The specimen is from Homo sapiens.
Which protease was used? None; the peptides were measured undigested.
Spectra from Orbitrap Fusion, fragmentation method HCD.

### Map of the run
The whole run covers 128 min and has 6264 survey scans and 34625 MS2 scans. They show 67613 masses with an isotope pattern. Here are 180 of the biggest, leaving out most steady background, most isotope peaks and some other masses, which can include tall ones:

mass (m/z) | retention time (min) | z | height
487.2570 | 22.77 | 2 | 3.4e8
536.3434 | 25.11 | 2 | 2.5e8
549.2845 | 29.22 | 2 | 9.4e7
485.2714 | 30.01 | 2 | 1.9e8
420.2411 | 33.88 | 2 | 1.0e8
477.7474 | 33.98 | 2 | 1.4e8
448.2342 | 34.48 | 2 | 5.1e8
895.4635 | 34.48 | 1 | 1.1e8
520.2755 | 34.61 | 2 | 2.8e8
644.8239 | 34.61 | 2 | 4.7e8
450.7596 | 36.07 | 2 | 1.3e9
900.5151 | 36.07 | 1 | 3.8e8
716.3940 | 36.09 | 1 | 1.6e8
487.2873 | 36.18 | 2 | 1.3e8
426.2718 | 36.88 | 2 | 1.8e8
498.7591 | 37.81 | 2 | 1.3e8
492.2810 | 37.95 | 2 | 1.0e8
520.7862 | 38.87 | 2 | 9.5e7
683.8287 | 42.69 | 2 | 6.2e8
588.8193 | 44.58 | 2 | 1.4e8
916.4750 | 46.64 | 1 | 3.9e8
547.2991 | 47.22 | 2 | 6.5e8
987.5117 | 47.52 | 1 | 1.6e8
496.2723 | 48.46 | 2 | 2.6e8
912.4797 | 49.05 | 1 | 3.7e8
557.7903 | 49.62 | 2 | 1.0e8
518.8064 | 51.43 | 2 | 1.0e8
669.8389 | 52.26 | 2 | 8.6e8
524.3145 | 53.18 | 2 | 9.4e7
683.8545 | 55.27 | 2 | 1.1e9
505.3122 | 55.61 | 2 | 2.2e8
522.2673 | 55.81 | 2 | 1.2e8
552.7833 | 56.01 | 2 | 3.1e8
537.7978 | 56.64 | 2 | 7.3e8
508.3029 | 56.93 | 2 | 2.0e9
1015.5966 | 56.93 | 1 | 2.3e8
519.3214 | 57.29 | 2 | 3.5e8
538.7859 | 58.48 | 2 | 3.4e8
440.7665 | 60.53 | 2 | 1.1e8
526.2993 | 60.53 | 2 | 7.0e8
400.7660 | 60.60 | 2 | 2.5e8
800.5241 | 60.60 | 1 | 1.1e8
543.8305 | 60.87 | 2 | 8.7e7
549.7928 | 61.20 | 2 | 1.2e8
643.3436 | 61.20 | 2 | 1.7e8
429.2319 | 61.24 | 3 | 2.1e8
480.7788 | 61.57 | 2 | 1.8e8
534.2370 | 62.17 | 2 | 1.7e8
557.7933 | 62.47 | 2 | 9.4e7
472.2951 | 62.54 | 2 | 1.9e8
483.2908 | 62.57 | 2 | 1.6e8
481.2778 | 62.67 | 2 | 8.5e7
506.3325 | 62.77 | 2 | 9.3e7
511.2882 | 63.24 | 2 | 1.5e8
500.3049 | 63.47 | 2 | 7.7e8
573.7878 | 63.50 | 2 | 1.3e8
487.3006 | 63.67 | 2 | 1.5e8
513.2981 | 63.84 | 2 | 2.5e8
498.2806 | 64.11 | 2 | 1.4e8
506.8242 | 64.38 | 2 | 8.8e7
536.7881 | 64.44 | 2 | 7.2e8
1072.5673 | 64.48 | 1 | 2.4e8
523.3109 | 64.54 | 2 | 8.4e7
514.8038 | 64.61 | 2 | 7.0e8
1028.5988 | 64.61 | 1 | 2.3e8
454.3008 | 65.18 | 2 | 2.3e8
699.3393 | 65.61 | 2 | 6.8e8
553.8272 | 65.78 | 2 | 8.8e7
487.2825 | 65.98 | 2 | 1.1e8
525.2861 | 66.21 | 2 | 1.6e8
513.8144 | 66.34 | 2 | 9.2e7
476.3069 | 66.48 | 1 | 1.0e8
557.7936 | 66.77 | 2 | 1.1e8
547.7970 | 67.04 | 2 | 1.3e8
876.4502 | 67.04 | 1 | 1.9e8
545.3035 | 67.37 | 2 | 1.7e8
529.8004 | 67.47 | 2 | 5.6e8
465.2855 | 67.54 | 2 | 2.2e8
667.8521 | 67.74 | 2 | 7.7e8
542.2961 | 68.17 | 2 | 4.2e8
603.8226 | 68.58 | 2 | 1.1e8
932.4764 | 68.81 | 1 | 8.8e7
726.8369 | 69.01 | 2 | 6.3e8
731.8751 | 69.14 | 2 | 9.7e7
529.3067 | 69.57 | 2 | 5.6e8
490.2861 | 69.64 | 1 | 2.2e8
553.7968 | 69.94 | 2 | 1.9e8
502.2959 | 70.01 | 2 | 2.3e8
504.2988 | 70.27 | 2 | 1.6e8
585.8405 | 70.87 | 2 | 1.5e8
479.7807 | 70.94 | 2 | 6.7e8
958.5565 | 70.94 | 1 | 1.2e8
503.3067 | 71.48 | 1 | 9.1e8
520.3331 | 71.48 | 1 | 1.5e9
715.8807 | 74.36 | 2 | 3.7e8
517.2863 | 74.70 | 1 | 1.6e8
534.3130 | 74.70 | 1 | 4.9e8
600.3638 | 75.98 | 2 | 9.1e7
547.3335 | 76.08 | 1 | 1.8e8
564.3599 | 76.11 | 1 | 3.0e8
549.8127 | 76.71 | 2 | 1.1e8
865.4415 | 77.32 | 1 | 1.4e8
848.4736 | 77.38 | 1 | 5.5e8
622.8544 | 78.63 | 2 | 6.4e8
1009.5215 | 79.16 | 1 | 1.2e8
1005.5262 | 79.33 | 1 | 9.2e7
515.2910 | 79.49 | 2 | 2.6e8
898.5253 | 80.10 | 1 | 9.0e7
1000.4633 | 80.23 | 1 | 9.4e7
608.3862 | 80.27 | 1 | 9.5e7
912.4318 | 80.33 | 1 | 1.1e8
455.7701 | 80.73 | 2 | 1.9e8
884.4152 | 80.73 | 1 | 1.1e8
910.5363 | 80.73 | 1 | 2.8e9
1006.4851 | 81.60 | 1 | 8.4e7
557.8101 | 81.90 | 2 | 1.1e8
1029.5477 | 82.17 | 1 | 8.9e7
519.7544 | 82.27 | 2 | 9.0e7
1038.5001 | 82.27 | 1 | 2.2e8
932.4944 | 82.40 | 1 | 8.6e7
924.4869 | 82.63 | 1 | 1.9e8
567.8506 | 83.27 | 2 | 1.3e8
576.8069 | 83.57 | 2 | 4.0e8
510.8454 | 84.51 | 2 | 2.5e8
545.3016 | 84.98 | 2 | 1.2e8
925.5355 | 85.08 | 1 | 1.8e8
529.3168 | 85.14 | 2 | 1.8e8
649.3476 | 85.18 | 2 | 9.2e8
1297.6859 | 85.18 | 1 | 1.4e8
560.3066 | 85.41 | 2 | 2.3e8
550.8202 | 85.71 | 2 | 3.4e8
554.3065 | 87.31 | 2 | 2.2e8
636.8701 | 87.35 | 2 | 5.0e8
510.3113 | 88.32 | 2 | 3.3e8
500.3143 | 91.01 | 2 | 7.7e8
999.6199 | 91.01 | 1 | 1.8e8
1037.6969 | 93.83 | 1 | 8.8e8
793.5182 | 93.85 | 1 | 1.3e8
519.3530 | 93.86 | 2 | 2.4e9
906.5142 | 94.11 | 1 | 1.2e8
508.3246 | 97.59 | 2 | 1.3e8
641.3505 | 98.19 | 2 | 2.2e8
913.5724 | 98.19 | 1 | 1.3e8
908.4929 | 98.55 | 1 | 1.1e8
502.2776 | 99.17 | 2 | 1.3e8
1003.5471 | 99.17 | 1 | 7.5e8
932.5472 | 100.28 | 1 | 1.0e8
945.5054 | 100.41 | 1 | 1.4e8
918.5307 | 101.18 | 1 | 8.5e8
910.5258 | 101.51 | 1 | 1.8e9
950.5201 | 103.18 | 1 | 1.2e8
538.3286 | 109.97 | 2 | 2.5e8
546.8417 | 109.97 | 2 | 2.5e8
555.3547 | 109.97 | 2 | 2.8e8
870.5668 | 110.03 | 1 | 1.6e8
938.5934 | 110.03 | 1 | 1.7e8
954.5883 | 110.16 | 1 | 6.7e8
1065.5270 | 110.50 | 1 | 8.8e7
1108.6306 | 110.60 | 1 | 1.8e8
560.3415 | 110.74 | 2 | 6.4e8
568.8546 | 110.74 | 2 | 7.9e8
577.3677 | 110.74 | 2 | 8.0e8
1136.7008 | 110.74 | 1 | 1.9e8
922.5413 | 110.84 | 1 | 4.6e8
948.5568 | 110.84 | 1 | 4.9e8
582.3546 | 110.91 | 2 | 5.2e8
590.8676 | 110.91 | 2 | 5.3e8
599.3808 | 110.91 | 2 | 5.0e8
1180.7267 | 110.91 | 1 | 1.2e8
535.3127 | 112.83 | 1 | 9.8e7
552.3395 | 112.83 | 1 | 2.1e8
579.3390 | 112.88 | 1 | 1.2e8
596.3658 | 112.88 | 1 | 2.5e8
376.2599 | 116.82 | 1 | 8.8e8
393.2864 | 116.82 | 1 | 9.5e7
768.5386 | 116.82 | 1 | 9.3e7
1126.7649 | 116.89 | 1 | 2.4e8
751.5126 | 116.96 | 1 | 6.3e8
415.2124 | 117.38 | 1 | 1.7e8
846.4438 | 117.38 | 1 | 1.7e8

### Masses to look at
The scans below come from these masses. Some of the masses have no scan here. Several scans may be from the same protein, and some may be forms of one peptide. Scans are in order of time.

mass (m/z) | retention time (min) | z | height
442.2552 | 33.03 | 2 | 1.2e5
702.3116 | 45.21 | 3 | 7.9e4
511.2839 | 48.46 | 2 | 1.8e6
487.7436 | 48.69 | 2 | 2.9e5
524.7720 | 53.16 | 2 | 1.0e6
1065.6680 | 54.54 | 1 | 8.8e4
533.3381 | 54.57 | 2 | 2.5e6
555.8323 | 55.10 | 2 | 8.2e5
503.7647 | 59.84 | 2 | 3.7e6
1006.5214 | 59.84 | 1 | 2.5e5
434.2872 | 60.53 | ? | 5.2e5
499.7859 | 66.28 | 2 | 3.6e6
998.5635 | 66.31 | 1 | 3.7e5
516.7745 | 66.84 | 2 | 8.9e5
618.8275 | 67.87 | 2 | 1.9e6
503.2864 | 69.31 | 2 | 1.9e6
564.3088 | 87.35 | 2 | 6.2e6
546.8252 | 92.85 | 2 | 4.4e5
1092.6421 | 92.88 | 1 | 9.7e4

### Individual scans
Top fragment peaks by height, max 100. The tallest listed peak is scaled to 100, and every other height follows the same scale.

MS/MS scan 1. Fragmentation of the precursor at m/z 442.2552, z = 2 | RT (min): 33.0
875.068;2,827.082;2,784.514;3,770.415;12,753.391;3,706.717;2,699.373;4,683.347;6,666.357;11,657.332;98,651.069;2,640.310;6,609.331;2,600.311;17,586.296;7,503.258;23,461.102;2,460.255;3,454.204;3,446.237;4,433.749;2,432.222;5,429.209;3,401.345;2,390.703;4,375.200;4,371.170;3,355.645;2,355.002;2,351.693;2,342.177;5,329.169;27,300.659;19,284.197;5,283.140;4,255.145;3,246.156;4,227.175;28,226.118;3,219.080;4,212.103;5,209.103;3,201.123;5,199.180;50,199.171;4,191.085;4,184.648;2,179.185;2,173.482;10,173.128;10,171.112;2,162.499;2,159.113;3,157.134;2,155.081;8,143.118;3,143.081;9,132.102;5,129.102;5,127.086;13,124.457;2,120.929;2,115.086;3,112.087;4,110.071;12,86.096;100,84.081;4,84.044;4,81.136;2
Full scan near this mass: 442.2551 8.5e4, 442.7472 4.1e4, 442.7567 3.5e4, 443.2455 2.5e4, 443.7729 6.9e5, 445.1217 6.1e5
Matches:
* LLGPGAERA - 0.99
Source protein: Chromodomain Y-like protein (CDYL, Q9Y232)
Ions assigned: y2 246.156, y3 375.200, y4 446.237, y5 503.258, y6 600.311, y6++ 300.659, y7 657.332, y7++ 329.169, y8 770.415, b2 227.175, b3 284.197, y4-NH3 429.209, y7-NH3 640.310, y8-NH3 753.391, a2 199.180, GP-CO internal 127.086, LG-CO internal 143.118, GP internal 155.081, LG internal 171.112, GPG internal 212.103, PGA internal 226.118, GPGA internal 283.140, imm. E-H2O 84.044, imm. L/I 86.096, imm. R-NH3 112.087

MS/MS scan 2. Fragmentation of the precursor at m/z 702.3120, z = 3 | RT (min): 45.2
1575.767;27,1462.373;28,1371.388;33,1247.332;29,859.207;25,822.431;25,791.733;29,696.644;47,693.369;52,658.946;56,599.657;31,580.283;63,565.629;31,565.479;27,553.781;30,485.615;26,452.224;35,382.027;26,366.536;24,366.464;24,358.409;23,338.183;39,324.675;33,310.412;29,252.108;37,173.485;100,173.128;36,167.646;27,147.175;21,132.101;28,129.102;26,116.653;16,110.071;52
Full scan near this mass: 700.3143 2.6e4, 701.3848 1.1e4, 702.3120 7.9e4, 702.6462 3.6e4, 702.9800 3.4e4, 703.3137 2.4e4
Matches: unidentified

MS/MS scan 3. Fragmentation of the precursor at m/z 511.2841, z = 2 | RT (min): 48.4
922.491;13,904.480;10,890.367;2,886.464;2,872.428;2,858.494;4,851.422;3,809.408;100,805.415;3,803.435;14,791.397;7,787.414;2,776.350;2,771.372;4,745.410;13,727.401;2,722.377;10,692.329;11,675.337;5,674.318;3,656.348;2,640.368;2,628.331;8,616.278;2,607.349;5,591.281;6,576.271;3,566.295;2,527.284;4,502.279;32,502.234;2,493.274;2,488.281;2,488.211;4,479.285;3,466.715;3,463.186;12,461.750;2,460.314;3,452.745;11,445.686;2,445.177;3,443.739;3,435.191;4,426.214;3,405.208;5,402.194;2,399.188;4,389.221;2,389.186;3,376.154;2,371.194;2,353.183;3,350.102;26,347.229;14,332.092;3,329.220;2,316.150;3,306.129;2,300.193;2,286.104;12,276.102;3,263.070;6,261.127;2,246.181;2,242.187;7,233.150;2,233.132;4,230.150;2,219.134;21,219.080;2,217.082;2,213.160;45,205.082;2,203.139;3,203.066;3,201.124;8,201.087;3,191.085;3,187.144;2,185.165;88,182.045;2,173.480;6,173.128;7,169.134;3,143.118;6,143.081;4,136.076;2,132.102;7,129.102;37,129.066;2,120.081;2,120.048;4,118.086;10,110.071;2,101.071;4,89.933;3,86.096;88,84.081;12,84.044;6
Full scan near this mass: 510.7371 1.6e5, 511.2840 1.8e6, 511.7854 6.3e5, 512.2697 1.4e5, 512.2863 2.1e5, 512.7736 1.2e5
Matches:
* VLSDM[+15.9949]LKTV - 0.99
Source protein: eEF1A lysine and N-terminal methyltransferase (METTL13, Q8N6R0)
Ions assigned: y1 118.086, y2 219.134, y3 347.229, y4 460.314, y5 607.349, y6 722.377, y7 809.408, y7++ 405.208, y8 922.491, y8++ 461.750, b2 213.160, b3 300.193, b6 675.337, b7 803.435, b8 904.480, b8++ 452.745, y2-H2O 201.124, y3-H2O 329.220, y7-CH4SO 745.410, y7-H2O 791.397, y8-CH4SO 858.494, b8-H2O 886.464, b8-H2O++ 443.739, a2 185.165, precursor-CH4SO++ 479.285, precursor-H2O++ 502.279, SD internal 203.066, KT internal 230.150, M[+15.9949]L-CO internal 233.132, LK internal 242.187, M[+15.9949]L internal 261.127, DM[+15.9949] internal 263.070, LSD internal 316.150, SDM[+15.9949]-H2O internal 332.092, SDM[+15.9949] internal 350.102, DM[+15.9949]L internal 376.154, M[+15.9949]LK internal 389.221, LSDM[+15.9949] internal 463.186, imm. K-NH3 84.081, imm. L/I 86.096

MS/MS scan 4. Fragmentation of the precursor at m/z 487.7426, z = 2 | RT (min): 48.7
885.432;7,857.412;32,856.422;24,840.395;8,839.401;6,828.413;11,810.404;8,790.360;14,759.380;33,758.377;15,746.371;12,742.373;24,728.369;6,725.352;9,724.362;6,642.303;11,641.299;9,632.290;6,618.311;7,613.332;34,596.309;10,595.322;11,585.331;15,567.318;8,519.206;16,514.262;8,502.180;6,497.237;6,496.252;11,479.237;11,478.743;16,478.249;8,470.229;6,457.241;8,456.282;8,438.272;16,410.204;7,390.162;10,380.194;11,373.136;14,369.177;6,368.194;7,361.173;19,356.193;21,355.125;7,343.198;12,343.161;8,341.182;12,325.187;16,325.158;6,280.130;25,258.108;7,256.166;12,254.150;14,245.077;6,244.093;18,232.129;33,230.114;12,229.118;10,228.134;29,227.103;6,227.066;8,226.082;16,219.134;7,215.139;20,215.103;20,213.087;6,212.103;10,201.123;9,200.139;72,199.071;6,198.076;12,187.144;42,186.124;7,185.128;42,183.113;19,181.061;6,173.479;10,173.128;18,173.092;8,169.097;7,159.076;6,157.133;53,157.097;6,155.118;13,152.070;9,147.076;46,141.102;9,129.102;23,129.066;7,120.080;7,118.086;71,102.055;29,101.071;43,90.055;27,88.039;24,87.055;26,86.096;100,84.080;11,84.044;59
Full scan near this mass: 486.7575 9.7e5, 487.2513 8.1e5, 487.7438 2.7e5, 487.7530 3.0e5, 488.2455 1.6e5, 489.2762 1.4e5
Matches:
* ALASIEDQGA - 0.98
Source protein: Neutral amino acid transporter B(0) (SLC1A5, Q15758)
Ions assigned: y1 90.055, y2 147.076, y4 390.162, y5 519.206, y6 632.290, y8 790.360, b2 185.128, b3 256.166, b4 343.198, b5 456.282, b6 585.331, b8 828.413, b9 885.432, y2-H2O 129.066, y3-NH3 258.108, y4-NH3 373.136, y5-NH3 502.180, b4-H2O 325.187, b5-H2O 438.272, b6-H2O 567.318, b8-H2O 810.404, a2 157.133, precursor-H2O++ 478.743, imm. E-H2O 84.044, imm. L/I 86.096, imm. D 88.039, imm. Q 101.071, imm. E 102.055
Apparently also in the isolation window: NIQTGVENV [z=2] - y1 118.086, b2 228.134, y2 232.129, b3 356.193, y3 361.173, b4 457.241, b5 514.262, b6 613.332, y6 618.311, b7 742.373, y7 746.371, b8 856.422

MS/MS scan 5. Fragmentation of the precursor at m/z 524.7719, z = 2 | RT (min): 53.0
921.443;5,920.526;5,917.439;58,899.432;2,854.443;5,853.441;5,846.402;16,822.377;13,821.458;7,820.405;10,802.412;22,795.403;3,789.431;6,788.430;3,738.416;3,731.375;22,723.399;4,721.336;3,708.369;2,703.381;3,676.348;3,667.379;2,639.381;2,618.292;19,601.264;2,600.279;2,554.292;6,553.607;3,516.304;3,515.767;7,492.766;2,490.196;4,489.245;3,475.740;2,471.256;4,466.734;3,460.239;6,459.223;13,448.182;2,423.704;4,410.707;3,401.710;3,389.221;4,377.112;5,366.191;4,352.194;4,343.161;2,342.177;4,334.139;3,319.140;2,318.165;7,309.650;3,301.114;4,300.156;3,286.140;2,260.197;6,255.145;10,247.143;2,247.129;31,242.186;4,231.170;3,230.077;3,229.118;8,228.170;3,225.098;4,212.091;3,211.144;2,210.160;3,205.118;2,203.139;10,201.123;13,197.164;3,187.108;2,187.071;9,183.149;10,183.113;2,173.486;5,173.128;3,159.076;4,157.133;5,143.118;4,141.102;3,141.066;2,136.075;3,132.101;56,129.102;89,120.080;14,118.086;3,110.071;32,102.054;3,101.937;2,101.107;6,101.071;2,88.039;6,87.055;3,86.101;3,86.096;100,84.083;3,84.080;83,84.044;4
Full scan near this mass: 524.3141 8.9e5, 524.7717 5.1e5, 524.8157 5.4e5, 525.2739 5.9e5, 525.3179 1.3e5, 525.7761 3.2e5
Matches:
* KLM[+15.9949]NDIADI - 0.98
Source protein: Serine-protein kinase ATM (ATM, Q13315)
Ions assigned: y1 132.101, y2 247.129, y3 318.165, b2 242.186, b3 389.221, b5 618.292, b5++ 309.650, b6 731.375, b6++ 366.191, b7 802.412, b7++ 401.710, b8 917.439, b8++ 459.223, y2-H2O 229.118, y3-H2O 300.156, b5-CH4SO 554.292, b5-H2O 600.279, b5-NH3 601.264, b6-CH4SO 667.379, b7-CH4SO 738.416, b8-CH4SO 853.441, b8-H2O 899.432, a1 101.107, a6 703.381, precursor-H2O++ 515.767, AD-CO internal 159.076, AD internal 187.071, ND internal 230.077, NDI internal 343.161, M[+15.9949]ND internal 377.112, LM[+15.9949]ND internal 490.196, imm. K-NH3 84.080, imm. L/I 86.096, imm. N 87.055, imm. D 88.039, b8-CH4SO M+1 854.443
Apparently also in the isolation window: KVGEFFSHV [z=2] - y1 118.086, b2 228.170, y2 255.145, y3 342.177, y4 489.245, b6 708.369, b7 795.403, y7 822.377, y8 921.443

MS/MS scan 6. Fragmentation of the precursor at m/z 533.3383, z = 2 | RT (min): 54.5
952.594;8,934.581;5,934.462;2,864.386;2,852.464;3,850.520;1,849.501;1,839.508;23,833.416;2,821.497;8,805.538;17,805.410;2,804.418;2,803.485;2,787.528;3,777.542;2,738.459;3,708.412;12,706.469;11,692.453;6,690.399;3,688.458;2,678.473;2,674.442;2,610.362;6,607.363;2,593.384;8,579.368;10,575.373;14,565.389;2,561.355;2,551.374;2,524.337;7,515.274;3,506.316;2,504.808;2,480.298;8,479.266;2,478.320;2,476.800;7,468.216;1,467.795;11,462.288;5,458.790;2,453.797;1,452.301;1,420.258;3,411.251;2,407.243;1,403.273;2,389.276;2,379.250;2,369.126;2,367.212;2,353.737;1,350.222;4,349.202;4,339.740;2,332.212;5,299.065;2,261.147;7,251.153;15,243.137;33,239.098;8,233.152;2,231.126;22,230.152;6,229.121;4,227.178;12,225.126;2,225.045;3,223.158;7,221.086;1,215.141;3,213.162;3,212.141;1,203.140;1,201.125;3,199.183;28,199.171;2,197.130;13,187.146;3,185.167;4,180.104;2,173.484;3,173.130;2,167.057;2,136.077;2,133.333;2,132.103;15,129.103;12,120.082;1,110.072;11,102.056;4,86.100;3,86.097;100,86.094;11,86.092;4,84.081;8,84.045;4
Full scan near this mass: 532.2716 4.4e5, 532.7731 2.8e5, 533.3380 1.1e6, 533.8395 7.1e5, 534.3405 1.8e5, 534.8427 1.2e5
Matches:
* ILTKHLVEL - 0.99
Source protein: Serine-protein kinase ATM (ATM, Q13315)
Ions assigned: y1 132.103, y2 261.147, y5 610.362, y6 738.459, y7 839.508, y7++ 420.258, y8 952.594, y8++ 476.800, b2 227.178, b5 593.384, b6 706.469, b6++ 353.737, b7 805.538, b7++ 403.273, b8 934.581, b8++ 467.795, y2-H2O 243.137, y7-H2O 821.497, y7-H2O++ 411.251, b5-H2O 575.373, b6-H2O 688.458, b7-H2O 787.528, b8-H2O++ 458.790, a2 199.183, a5 565.389, a6 678.473, a7 777.542, precursor-H2O++ 524.337, LV-CO internal 185.167, LT-CO internal 187.146, LT-H2O internal 197.130, VE-CO internal 201.125, TK-H2O internal 212.141, LV internal 213.162, LT internal 215.141, HL-CO internal 223.158, VE internal 229.121, TK internal 230.152, HL internal 251.153, TKH-H2O internal 349.202, HLV internal 350.222, TKH internal 367.212, KHL internal 379.250, KHLV internal 478.320, HLVE internal 479.266, LTKH internal 480.298, imm. E-H2O 84.045, imm. K-NH3 84.081, imm. L/I 86.097, imm. E 102.056, imm. H 110.072

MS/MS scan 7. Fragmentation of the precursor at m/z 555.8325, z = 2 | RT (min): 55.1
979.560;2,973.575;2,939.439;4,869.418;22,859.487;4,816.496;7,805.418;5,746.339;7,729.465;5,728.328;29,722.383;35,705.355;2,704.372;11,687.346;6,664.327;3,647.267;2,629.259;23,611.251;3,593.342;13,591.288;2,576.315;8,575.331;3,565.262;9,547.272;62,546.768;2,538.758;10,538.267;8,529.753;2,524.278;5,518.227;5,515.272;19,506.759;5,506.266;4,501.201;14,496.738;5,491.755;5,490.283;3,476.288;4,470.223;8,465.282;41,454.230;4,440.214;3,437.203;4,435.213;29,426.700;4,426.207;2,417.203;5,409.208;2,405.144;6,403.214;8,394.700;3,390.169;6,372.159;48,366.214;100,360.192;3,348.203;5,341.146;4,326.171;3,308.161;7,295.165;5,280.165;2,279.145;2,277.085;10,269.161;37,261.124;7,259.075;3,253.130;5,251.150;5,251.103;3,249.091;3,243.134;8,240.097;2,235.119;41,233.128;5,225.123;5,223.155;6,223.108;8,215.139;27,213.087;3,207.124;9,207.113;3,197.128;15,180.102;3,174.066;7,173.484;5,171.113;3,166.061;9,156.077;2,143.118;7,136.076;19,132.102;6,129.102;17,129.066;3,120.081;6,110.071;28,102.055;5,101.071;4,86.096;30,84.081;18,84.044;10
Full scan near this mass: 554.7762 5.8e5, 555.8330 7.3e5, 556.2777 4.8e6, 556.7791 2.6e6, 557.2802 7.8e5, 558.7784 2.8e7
Matches:
* KLKPYVSYL - 0.75
Source protein: Large ribosomal subunit protein mL41 (MRPL41, Q8IXM3), if the peptide is right
Ions assigned: y1 132.102, y2 295.165, b6 729.465, b7 816.496, b8 979.560, b8++ 490.283, imm. K-NH3 84.081, imm. L/I 86.096, imm. Y 136.076
Apparently also in the isolation window: ELM[+15.9949]EQVPHI [z=2] - b2 243.134, y2 269.161, y3 366.214, b3 390.169, y4 465.282, y5 593.342, b5 647.267, y6 722.383, b6 746.339, y7 869.418

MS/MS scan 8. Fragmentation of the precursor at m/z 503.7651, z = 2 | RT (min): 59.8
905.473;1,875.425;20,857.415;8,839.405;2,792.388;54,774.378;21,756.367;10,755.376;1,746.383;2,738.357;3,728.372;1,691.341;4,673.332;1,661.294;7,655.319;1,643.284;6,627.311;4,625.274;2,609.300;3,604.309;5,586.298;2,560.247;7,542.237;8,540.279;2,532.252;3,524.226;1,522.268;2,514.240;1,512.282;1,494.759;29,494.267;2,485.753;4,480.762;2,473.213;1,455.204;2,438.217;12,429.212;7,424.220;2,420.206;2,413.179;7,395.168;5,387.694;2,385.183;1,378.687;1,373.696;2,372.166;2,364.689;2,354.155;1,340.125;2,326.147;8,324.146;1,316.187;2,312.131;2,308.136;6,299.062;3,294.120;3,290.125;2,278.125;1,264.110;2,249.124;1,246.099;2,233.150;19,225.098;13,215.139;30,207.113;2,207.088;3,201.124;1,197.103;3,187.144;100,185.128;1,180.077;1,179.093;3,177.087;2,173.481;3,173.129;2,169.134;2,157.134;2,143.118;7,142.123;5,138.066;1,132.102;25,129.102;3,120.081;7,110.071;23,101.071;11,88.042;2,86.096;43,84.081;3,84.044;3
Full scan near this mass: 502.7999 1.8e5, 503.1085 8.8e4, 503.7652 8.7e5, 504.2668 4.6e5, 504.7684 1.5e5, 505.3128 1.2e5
Matches:
* TLTSHSFTL - 0.99
Source protein: Oncostatin-M-specific receptor subunit beta (OSMR, Q99650)
Ions assigned: y1 132.102, y2 233.150, y5 604.309, y6 691.341, y7 792.388, y8 905.473, b2 215.139, b3 316.187, b5 540.279, b6 627.311, b7 774.378, b7++ 387.694, b8 875.425, b8++ 438.217, y5-H2O 586.298, y6-H2O 673.332, b5-H2O 522.268, b6-H2O 609.300, b7-H2O 756.367, b7-H2O++ 378.687, b8-H2O 857.415, b8-H2O++ 429.212, a2 187.144, a5 512.282, a7 746.383, precursor-H2O++ 494.759, SH-CO internal 197.103, SH-H2O internal 207.088, SH internal 225.098, FT internal 249.124, SHS-H2O internal 294.120, TSH-H2O internal 308.136, SHS internal 312.131, TSH internal 326.147, HSF-H2O internal 354.155, HSF internal 372.166, TSHS internal 413.179, HSFT internal 473.213, imm. L/I 86.096, imm. H 110.071, imm. F 120.081

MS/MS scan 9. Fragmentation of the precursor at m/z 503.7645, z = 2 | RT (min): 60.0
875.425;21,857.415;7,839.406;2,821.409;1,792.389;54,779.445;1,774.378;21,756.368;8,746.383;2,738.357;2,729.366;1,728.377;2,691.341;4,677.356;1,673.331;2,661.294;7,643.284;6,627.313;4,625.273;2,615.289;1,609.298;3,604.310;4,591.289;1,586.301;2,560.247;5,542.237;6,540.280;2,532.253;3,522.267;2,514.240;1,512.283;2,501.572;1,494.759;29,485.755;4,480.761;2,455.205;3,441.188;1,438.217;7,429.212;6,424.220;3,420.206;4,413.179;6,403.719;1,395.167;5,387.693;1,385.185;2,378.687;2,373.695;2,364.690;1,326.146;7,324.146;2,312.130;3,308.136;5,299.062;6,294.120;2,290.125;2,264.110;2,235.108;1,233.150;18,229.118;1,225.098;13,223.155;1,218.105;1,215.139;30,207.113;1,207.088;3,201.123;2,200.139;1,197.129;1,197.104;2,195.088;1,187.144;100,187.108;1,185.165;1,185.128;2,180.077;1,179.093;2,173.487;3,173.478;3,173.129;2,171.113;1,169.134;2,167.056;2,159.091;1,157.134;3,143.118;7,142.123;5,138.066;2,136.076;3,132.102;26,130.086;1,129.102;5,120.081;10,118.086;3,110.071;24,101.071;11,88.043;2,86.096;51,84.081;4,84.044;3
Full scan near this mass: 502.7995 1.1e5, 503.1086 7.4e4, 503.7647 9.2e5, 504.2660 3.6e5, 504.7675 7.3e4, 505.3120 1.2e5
The same precursor as scan 8 and at about the same time. Recurring here: that scan's b7++, b8, b8++, y1, y2, y5, y6 and y7.
Matches:
* TLTSHSFTL - 0.99
Source protein: Oncostatin-M-specific receptor subunit beta (OSMR, Q99650)
Ions assigned: y1 132.102, y2 233.150, y5 604.310, y6 691.341, y7 792.389, b2 215.139, b5 540.280, b6 627.313, b7 774.378, b7++ 387.693, b8 875.425, b8++ 438.217, y5-H2O 586.301, y6-H2O 673.331, b2-H2O 197.129, b5-H2O 522.267, b6-H2O 609.298, b7-H2O 756.368, b7-H2O++ 378.687, b8-H2O 857.415, b8-H2O++ 429.212, a2 187.144, a5 512.283, a7 746.383, precursor-H2O++ 494.759, SH-CO internal 197.104, SH-H2O internal 207.088, SF-CO internal 207.113, SH internal 225.098, SF internal 235.108, SHS-H2O internal 294.120, TSH-H2O internal 308.136, SHS internal 312.130, TSH internal 326.146, TSHS internal 413.179, imm. L/I 86.096, imm. H 110.071, imm. F 120.081

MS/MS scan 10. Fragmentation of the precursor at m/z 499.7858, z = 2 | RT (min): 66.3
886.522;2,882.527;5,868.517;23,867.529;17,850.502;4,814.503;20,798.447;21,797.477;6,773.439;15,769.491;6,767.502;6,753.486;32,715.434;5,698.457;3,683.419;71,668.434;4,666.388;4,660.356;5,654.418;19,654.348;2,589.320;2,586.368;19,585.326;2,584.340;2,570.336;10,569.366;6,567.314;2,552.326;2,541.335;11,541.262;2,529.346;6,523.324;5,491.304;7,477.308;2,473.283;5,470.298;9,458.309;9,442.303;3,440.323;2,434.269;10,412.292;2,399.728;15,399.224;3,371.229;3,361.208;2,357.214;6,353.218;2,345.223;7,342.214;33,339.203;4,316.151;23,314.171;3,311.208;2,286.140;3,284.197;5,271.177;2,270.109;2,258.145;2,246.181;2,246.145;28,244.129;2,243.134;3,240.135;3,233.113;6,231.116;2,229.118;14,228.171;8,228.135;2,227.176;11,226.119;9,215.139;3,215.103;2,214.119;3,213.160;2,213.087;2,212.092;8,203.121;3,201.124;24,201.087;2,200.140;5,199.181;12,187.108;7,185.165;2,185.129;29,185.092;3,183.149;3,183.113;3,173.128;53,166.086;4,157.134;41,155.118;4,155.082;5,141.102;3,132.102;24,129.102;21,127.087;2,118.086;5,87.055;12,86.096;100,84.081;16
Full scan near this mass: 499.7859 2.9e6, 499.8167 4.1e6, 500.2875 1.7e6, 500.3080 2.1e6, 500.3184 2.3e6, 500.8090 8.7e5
Matches:
* SLDPGALGRL - 0.99
Source protein: Neutral amino acid transporter B(0) (SLC1A5, Q15758)
Ions assigned: y1 132.102, y3 345.223, y4 458.309, y5 529.346, y6 586.368, y7 683.419, y7++ 342.214, y8 798.447, y8++ 399.728, b2 201.124, b3 316.151, b6 541.262, b7 654.348, y2-NH3 271.177, y7-NH3 666.388, b2-H2O 183.113, a2 173.128, PG-CO internal 127.087, PG internal 155.082, AL-CO internal 157.134, DP-CO internal 185.092, AL internal 185.129, DP internal 213.087, PGA internal 226.119, LD internal 229.118, DPG internal 270.109, PGAL internal 339.203, PGALGR internal 552.326, imm. L/I 86.096
Apparently also in the isolation window: ILLAEVDKV [z=2] - y1 118.086, b2 227.176, y2 246.181, y3 361.208, y5 589.320, y6 660.356, y7 773.439, b8 882.527, y8 886.522

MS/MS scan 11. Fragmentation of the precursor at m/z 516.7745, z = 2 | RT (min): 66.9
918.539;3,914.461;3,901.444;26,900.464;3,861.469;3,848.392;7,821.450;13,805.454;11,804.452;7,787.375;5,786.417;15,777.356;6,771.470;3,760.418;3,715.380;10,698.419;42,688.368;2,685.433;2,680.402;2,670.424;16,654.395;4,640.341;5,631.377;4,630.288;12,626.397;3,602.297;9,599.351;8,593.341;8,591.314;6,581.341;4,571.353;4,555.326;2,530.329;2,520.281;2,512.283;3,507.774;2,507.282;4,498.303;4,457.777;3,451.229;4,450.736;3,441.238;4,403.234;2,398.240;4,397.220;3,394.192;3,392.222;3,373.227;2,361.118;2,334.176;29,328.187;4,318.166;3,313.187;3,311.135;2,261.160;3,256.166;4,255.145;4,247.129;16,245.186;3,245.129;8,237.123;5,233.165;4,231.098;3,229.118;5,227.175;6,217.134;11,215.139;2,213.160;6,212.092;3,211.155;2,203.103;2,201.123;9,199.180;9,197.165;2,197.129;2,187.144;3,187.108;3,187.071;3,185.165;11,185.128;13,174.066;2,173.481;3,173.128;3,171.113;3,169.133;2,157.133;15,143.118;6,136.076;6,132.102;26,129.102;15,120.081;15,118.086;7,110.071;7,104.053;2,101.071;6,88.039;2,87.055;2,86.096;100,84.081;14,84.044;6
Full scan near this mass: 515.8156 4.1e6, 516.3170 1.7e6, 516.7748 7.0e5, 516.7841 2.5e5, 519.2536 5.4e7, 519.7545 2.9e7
Compared with scan 5, the neutral mass is about 15.99 Da lighter. Shared peaks include scan 5's y1, y2 and y3. Moved by the same mass: that scan's b3 to 373.227, b5 to 602.297, b6 to 715.380, b7 to 786.417, b8 to 901.444.
Matches:
* KLMNDIADI - 0.99
Source protein: Serine-protein kinase ATM (ATM, Q13315)
Ions assigned: y1 132.102, y2 247.129, y3 318.166, b3 373.227, b5 602.297, b6 715.380, b7 786.417, b8 901.444, b8++ 451.229, y2-H2O 229.118, precursor-H2O++ 507.774, MND internal 361.118, imm. K-NH3 84.081, imm. L/I 86.096, imm. N 87.055, imm. D 88.039, imm. M 104.053

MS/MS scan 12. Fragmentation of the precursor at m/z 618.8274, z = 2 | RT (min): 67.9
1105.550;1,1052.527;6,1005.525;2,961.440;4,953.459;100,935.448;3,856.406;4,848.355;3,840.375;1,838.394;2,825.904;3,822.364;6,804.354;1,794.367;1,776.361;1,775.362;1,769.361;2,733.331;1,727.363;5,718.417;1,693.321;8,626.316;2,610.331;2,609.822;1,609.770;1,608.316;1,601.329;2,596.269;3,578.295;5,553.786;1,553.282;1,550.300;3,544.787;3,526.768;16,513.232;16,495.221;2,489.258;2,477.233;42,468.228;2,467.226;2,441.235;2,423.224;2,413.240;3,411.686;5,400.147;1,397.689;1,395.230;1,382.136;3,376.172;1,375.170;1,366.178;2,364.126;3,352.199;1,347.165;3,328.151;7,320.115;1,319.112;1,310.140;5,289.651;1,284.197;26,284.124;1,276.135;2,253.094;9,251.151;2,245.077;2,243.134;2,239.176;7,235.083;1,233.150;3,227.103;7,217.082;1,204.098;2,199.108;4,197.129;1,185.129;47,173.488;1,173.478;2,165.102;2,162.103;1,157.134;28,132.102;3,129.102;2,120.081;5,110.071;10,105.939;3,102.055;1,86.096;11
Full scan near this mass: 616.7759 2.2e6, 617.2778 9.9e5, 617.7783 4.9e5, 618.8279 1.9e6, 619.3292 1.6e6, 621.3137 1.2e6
Matches:
* ALVPETIHDEL - 0.99
Source protein: DNA primase small subunit (PRIM1, P49642)
Ions assigned: y1 132.102, y3 376.172, y4 513.232, y5 626.316, y6 727.363, y7 856.406, y8 953.459, y8++ 477.233, y9 1052.527, y9++ 526.768, b2 185.129, b3 284.197, b10 1105.550, b10++ 553.282, y2-H2O 243.134, y4-H2O 495.221, y7-H2O 838.394, y8-H2O 935.448, y8-H2O++ 468.228, a2 157.134, precursor-H2O++ 609.822, VP internal 197.129, PE-CO internal 199.108, DE-CO internal 217.082, PE internal 227.103, DE internal 245.077, IH internal 251.151, HD internal 253.094, PET-H2O internal 310.140, PET internal 328.151, TIH internal 352.199, HDE-H2O internal 364.126, IHD internal 366.178, HDE internal 382.136, PETI internal 441.235, TIHD internal 467.226, PETIH internal 578.295, PETIHD internal 693.321, imm. L/I 86.096, imm. E 102.055, imm. H 110.071, b10++ M+1 553.786

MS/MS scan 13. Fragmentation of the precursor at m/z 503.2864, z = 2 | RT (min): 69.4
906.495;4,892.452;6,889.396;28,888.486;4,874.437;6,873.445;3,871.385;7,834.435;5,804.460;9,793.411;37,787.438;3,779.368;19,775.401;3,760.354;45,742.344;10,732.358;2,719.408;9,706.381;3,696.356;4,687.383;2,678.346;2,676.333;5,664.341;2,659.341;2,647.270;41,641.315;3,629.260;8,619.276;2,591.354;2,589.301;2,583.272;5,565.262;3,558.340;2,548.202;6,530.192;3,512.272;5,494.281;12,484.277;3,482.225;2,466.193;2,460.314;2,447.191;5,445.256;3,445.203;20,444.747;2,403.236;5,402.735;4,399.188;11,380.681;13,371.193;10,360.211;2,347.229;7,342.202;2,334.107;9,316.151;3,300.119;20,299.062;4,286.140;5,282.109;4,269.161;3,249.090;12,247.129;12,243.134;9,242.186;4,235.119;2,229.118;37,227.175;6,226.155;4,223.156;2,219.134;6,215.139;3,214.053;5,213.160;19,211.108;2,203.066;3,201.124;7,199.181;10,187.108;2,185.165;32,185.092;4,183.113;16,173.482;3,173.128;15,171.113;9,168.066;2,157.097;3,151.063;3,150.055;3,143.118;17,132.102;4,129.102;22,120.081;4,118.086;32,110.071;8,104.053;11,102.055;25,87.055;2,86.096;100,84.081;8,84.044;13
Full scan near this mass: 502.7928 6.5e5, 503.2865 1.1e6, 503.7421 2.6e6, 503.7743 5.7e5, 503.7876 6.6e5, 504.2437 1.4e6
Relative to scan 3, this peptide measures about 16.00 Da lighter. Shared peaks include scan 3's b2, y1, y2, y3 and y4. Shifted by that mass, divided by the ion's charge: that scan's b6 to 659.341, b7 to 787.438, b8 to 888.486, b8++ to 444.747, y5 to 591.354.
Matches:
* VLSDMLKTV - 0.99
Source protein: eEF1A lysine and N-terminal methyltransferase (METTL13, Q8N6R0)
Ions assigned: y1 118.086, y2 219.134, y3 347.229, y4 460.314, y5 591.354, y6 706.381, y7 793.411, y8 906.495, b2 213.160, b6 659.341, b7 787.438, b8 888.486, b8++ 444.747, y2-H2O 201.124, y7-H2O 775.401, a2 185.165, precursor-H2O++ 494.281, LSD internal 316.151, SDM internal 334.107, LSDM internal 447.191, imm. K-NH3 84.081, imm. L/I 86.096, imm. M 104.053
Apparently also in the isolation window: TM[+15.9949]PSDVLEV [z=2] - y2 247.129, b2 249.090, y3 360.211, b5 548.202, b6 647.270, b7 760.354, b8 889.396

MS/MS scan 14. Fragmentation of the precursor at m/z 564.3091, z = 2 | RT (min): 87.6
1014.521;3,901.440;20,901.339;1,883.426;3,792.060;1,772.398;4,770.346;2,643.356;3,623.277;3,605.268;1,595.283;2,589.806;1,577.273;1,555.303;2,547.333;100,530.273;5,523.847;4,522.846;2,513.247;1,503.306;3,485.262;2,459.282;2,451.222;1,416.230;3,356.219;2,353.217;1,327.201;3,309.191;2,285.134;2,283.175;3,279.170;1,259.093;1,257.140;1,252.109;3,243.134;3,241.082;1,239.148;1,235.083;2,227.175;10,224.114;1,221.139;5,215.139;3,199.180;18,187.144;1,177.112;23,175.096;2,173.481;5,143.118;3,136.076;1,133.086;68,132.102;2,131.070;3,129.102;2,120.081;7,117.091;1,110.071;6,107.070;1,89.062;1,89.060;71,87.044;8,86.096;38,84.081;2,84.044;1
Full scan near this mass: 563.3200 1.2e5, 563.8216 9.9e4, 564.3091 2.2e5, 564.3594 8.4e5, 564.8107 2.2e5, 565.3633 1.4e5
Matches:
* LLEEINHFL - 0.99
Source protein: Serine-protein kinase ATM (ATM, Q13315)
Ions assigned: y1 132.102, y2 279.170, y3 416.230, y4 530.273, y5 643.356, y6 772.398, y7 901.440, y7++ 451.222, y8 1014.521, b2 227.175, b3 356.219, b4 485.262, y4-NH3 513.247, y7-H2O 883.426, a2 199.180, precursor-H2O++ 555.303, imm. E-H2O 84.044, imm. L/I 86.096, imm. H 110.071, imm. F 120.081

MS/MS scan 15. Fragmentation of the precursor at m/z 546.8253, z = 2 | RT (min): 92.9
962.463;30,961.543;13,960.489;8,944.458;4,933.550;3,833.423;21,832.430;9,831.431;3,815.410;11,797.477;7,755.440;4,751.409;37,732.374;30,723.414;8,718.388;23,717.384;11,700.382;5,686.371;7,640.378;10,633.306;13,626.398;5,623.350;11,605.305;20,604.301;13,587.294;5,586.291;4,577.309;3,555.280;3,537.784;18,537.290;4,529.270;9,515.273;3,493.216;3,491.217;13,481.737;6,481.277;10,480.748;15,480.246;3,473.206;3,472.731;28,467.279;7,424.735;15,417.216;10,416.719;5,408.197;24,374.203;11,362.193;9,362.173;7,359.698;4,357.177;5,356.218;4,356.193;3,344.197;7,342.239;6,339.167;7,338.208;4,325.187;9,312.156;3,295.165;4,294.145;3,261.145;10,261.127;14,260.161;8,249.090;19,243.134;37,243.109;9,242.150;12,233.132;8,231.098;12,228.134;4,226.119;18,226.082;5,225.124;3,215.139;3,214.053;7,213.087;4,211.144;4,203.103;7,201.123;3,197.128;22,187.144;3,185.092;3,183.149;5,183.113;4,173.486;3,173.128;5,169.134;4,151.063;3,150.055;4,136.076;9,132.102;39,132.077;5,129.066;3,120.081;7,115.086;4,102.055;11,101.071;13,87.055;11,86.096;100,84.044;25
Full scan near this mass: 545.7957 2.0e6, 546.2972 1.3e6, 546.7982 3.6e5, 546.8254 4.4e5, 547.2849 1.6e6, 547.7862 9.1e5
Matches:
* [-17.0265]-QLLERQPLL - 0.99
Source protein: Probable cysteine--tRNA ligase, mitochondrial (CARS2, Q9HA77)
Ions assigned: y1 132.102, y3 342.239, y5 626.398, y6 755.440, b2 225.124, b3 338.208, b5 623.350, b6 751.409, b7++ 424.735, b8 961.543, b8++ 481.277, b7-NH3 831.431, a1 84.044, a2 197.128, a6 723.414, a8 933.550, LLE internal 356.218, imm. L/I 86.096, imm. Q 101.071, imm. E 102.055
Apparently also in the isolation window: TM[+15.9949]LELINQL [z=2] - b2 249.090, y2 260.161, b3 362.173, y3 374.203, b4 491.217, b5 604.301, b6 717.384

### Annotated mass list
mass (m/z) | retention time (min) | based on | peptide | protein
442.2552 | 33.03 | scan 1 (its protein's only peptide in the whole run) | LLGPGAERA | CDYL (rests on one peptide)
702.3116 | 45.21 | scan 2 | no label | -
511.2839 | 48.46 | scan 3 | VLSDM[+15.9949]LKTV | METTL13
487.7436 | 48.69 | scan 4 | ALASIEDQGA | SLC1A5
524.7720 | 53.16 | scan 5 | KLM[+15.9949]NDIADI | ATM
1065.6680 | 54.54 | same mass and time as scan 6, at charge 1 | ILTKHLVEL | ATM
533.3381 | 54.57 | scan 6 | ILTKHLVEL | ATM
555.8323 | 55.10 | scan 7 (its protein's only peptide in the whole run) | KLKPYVSYL (uncertain) | MRPL41, if the peptide is right (rests on one peptide)
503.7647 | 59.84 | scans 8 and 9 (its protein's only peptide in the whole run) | TLTSHSFTL | OSMR (rests on one peptide)
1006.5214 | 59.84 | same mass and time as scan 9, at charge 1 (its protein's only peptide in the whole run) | TLTSHSFTL | OSMR (rests on one peptide)
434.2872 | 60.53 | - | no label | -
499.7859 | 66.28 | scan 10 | SLDPGALGRL | SLC1A5
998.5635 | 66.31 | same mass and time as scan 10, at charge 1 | SLDPGALGRL | SLC1A5
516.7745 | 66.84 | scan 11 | KLMNDIADI | ATM
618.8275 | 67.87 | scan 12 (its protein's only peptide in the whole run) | ALVPETIHDEL | PRIM1 (rests on one peptide)
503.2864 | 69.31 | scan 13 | VLSDMLKTV | METTL13
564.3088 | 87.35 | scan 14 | LLEEINHFL | ATM
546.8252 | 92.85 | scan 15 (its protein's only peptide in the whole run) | [-17.0265]-QLLERQPLL | CARS2 (rests on one peptide)
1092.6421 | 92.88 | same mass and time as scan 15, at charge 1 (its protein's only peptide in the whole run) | [-17.0265]-QLLERQPLL | CARS2 (rests on one peptide)

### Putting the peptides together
- Scans 4 and 10: 2 peptides of Neutral amino acid transporter B(0) (SLC1A5, Q15758). These scans cover residues 24-33 and 118-127 of its 541 residues.
- Scans 5, 6, 11 and 14: 3 peptides of Serine-protein kinase ATM (ATM, Q13315). These scans cover residues 810-818, 1590-1598 and 2250-2258 of its 3056 residues.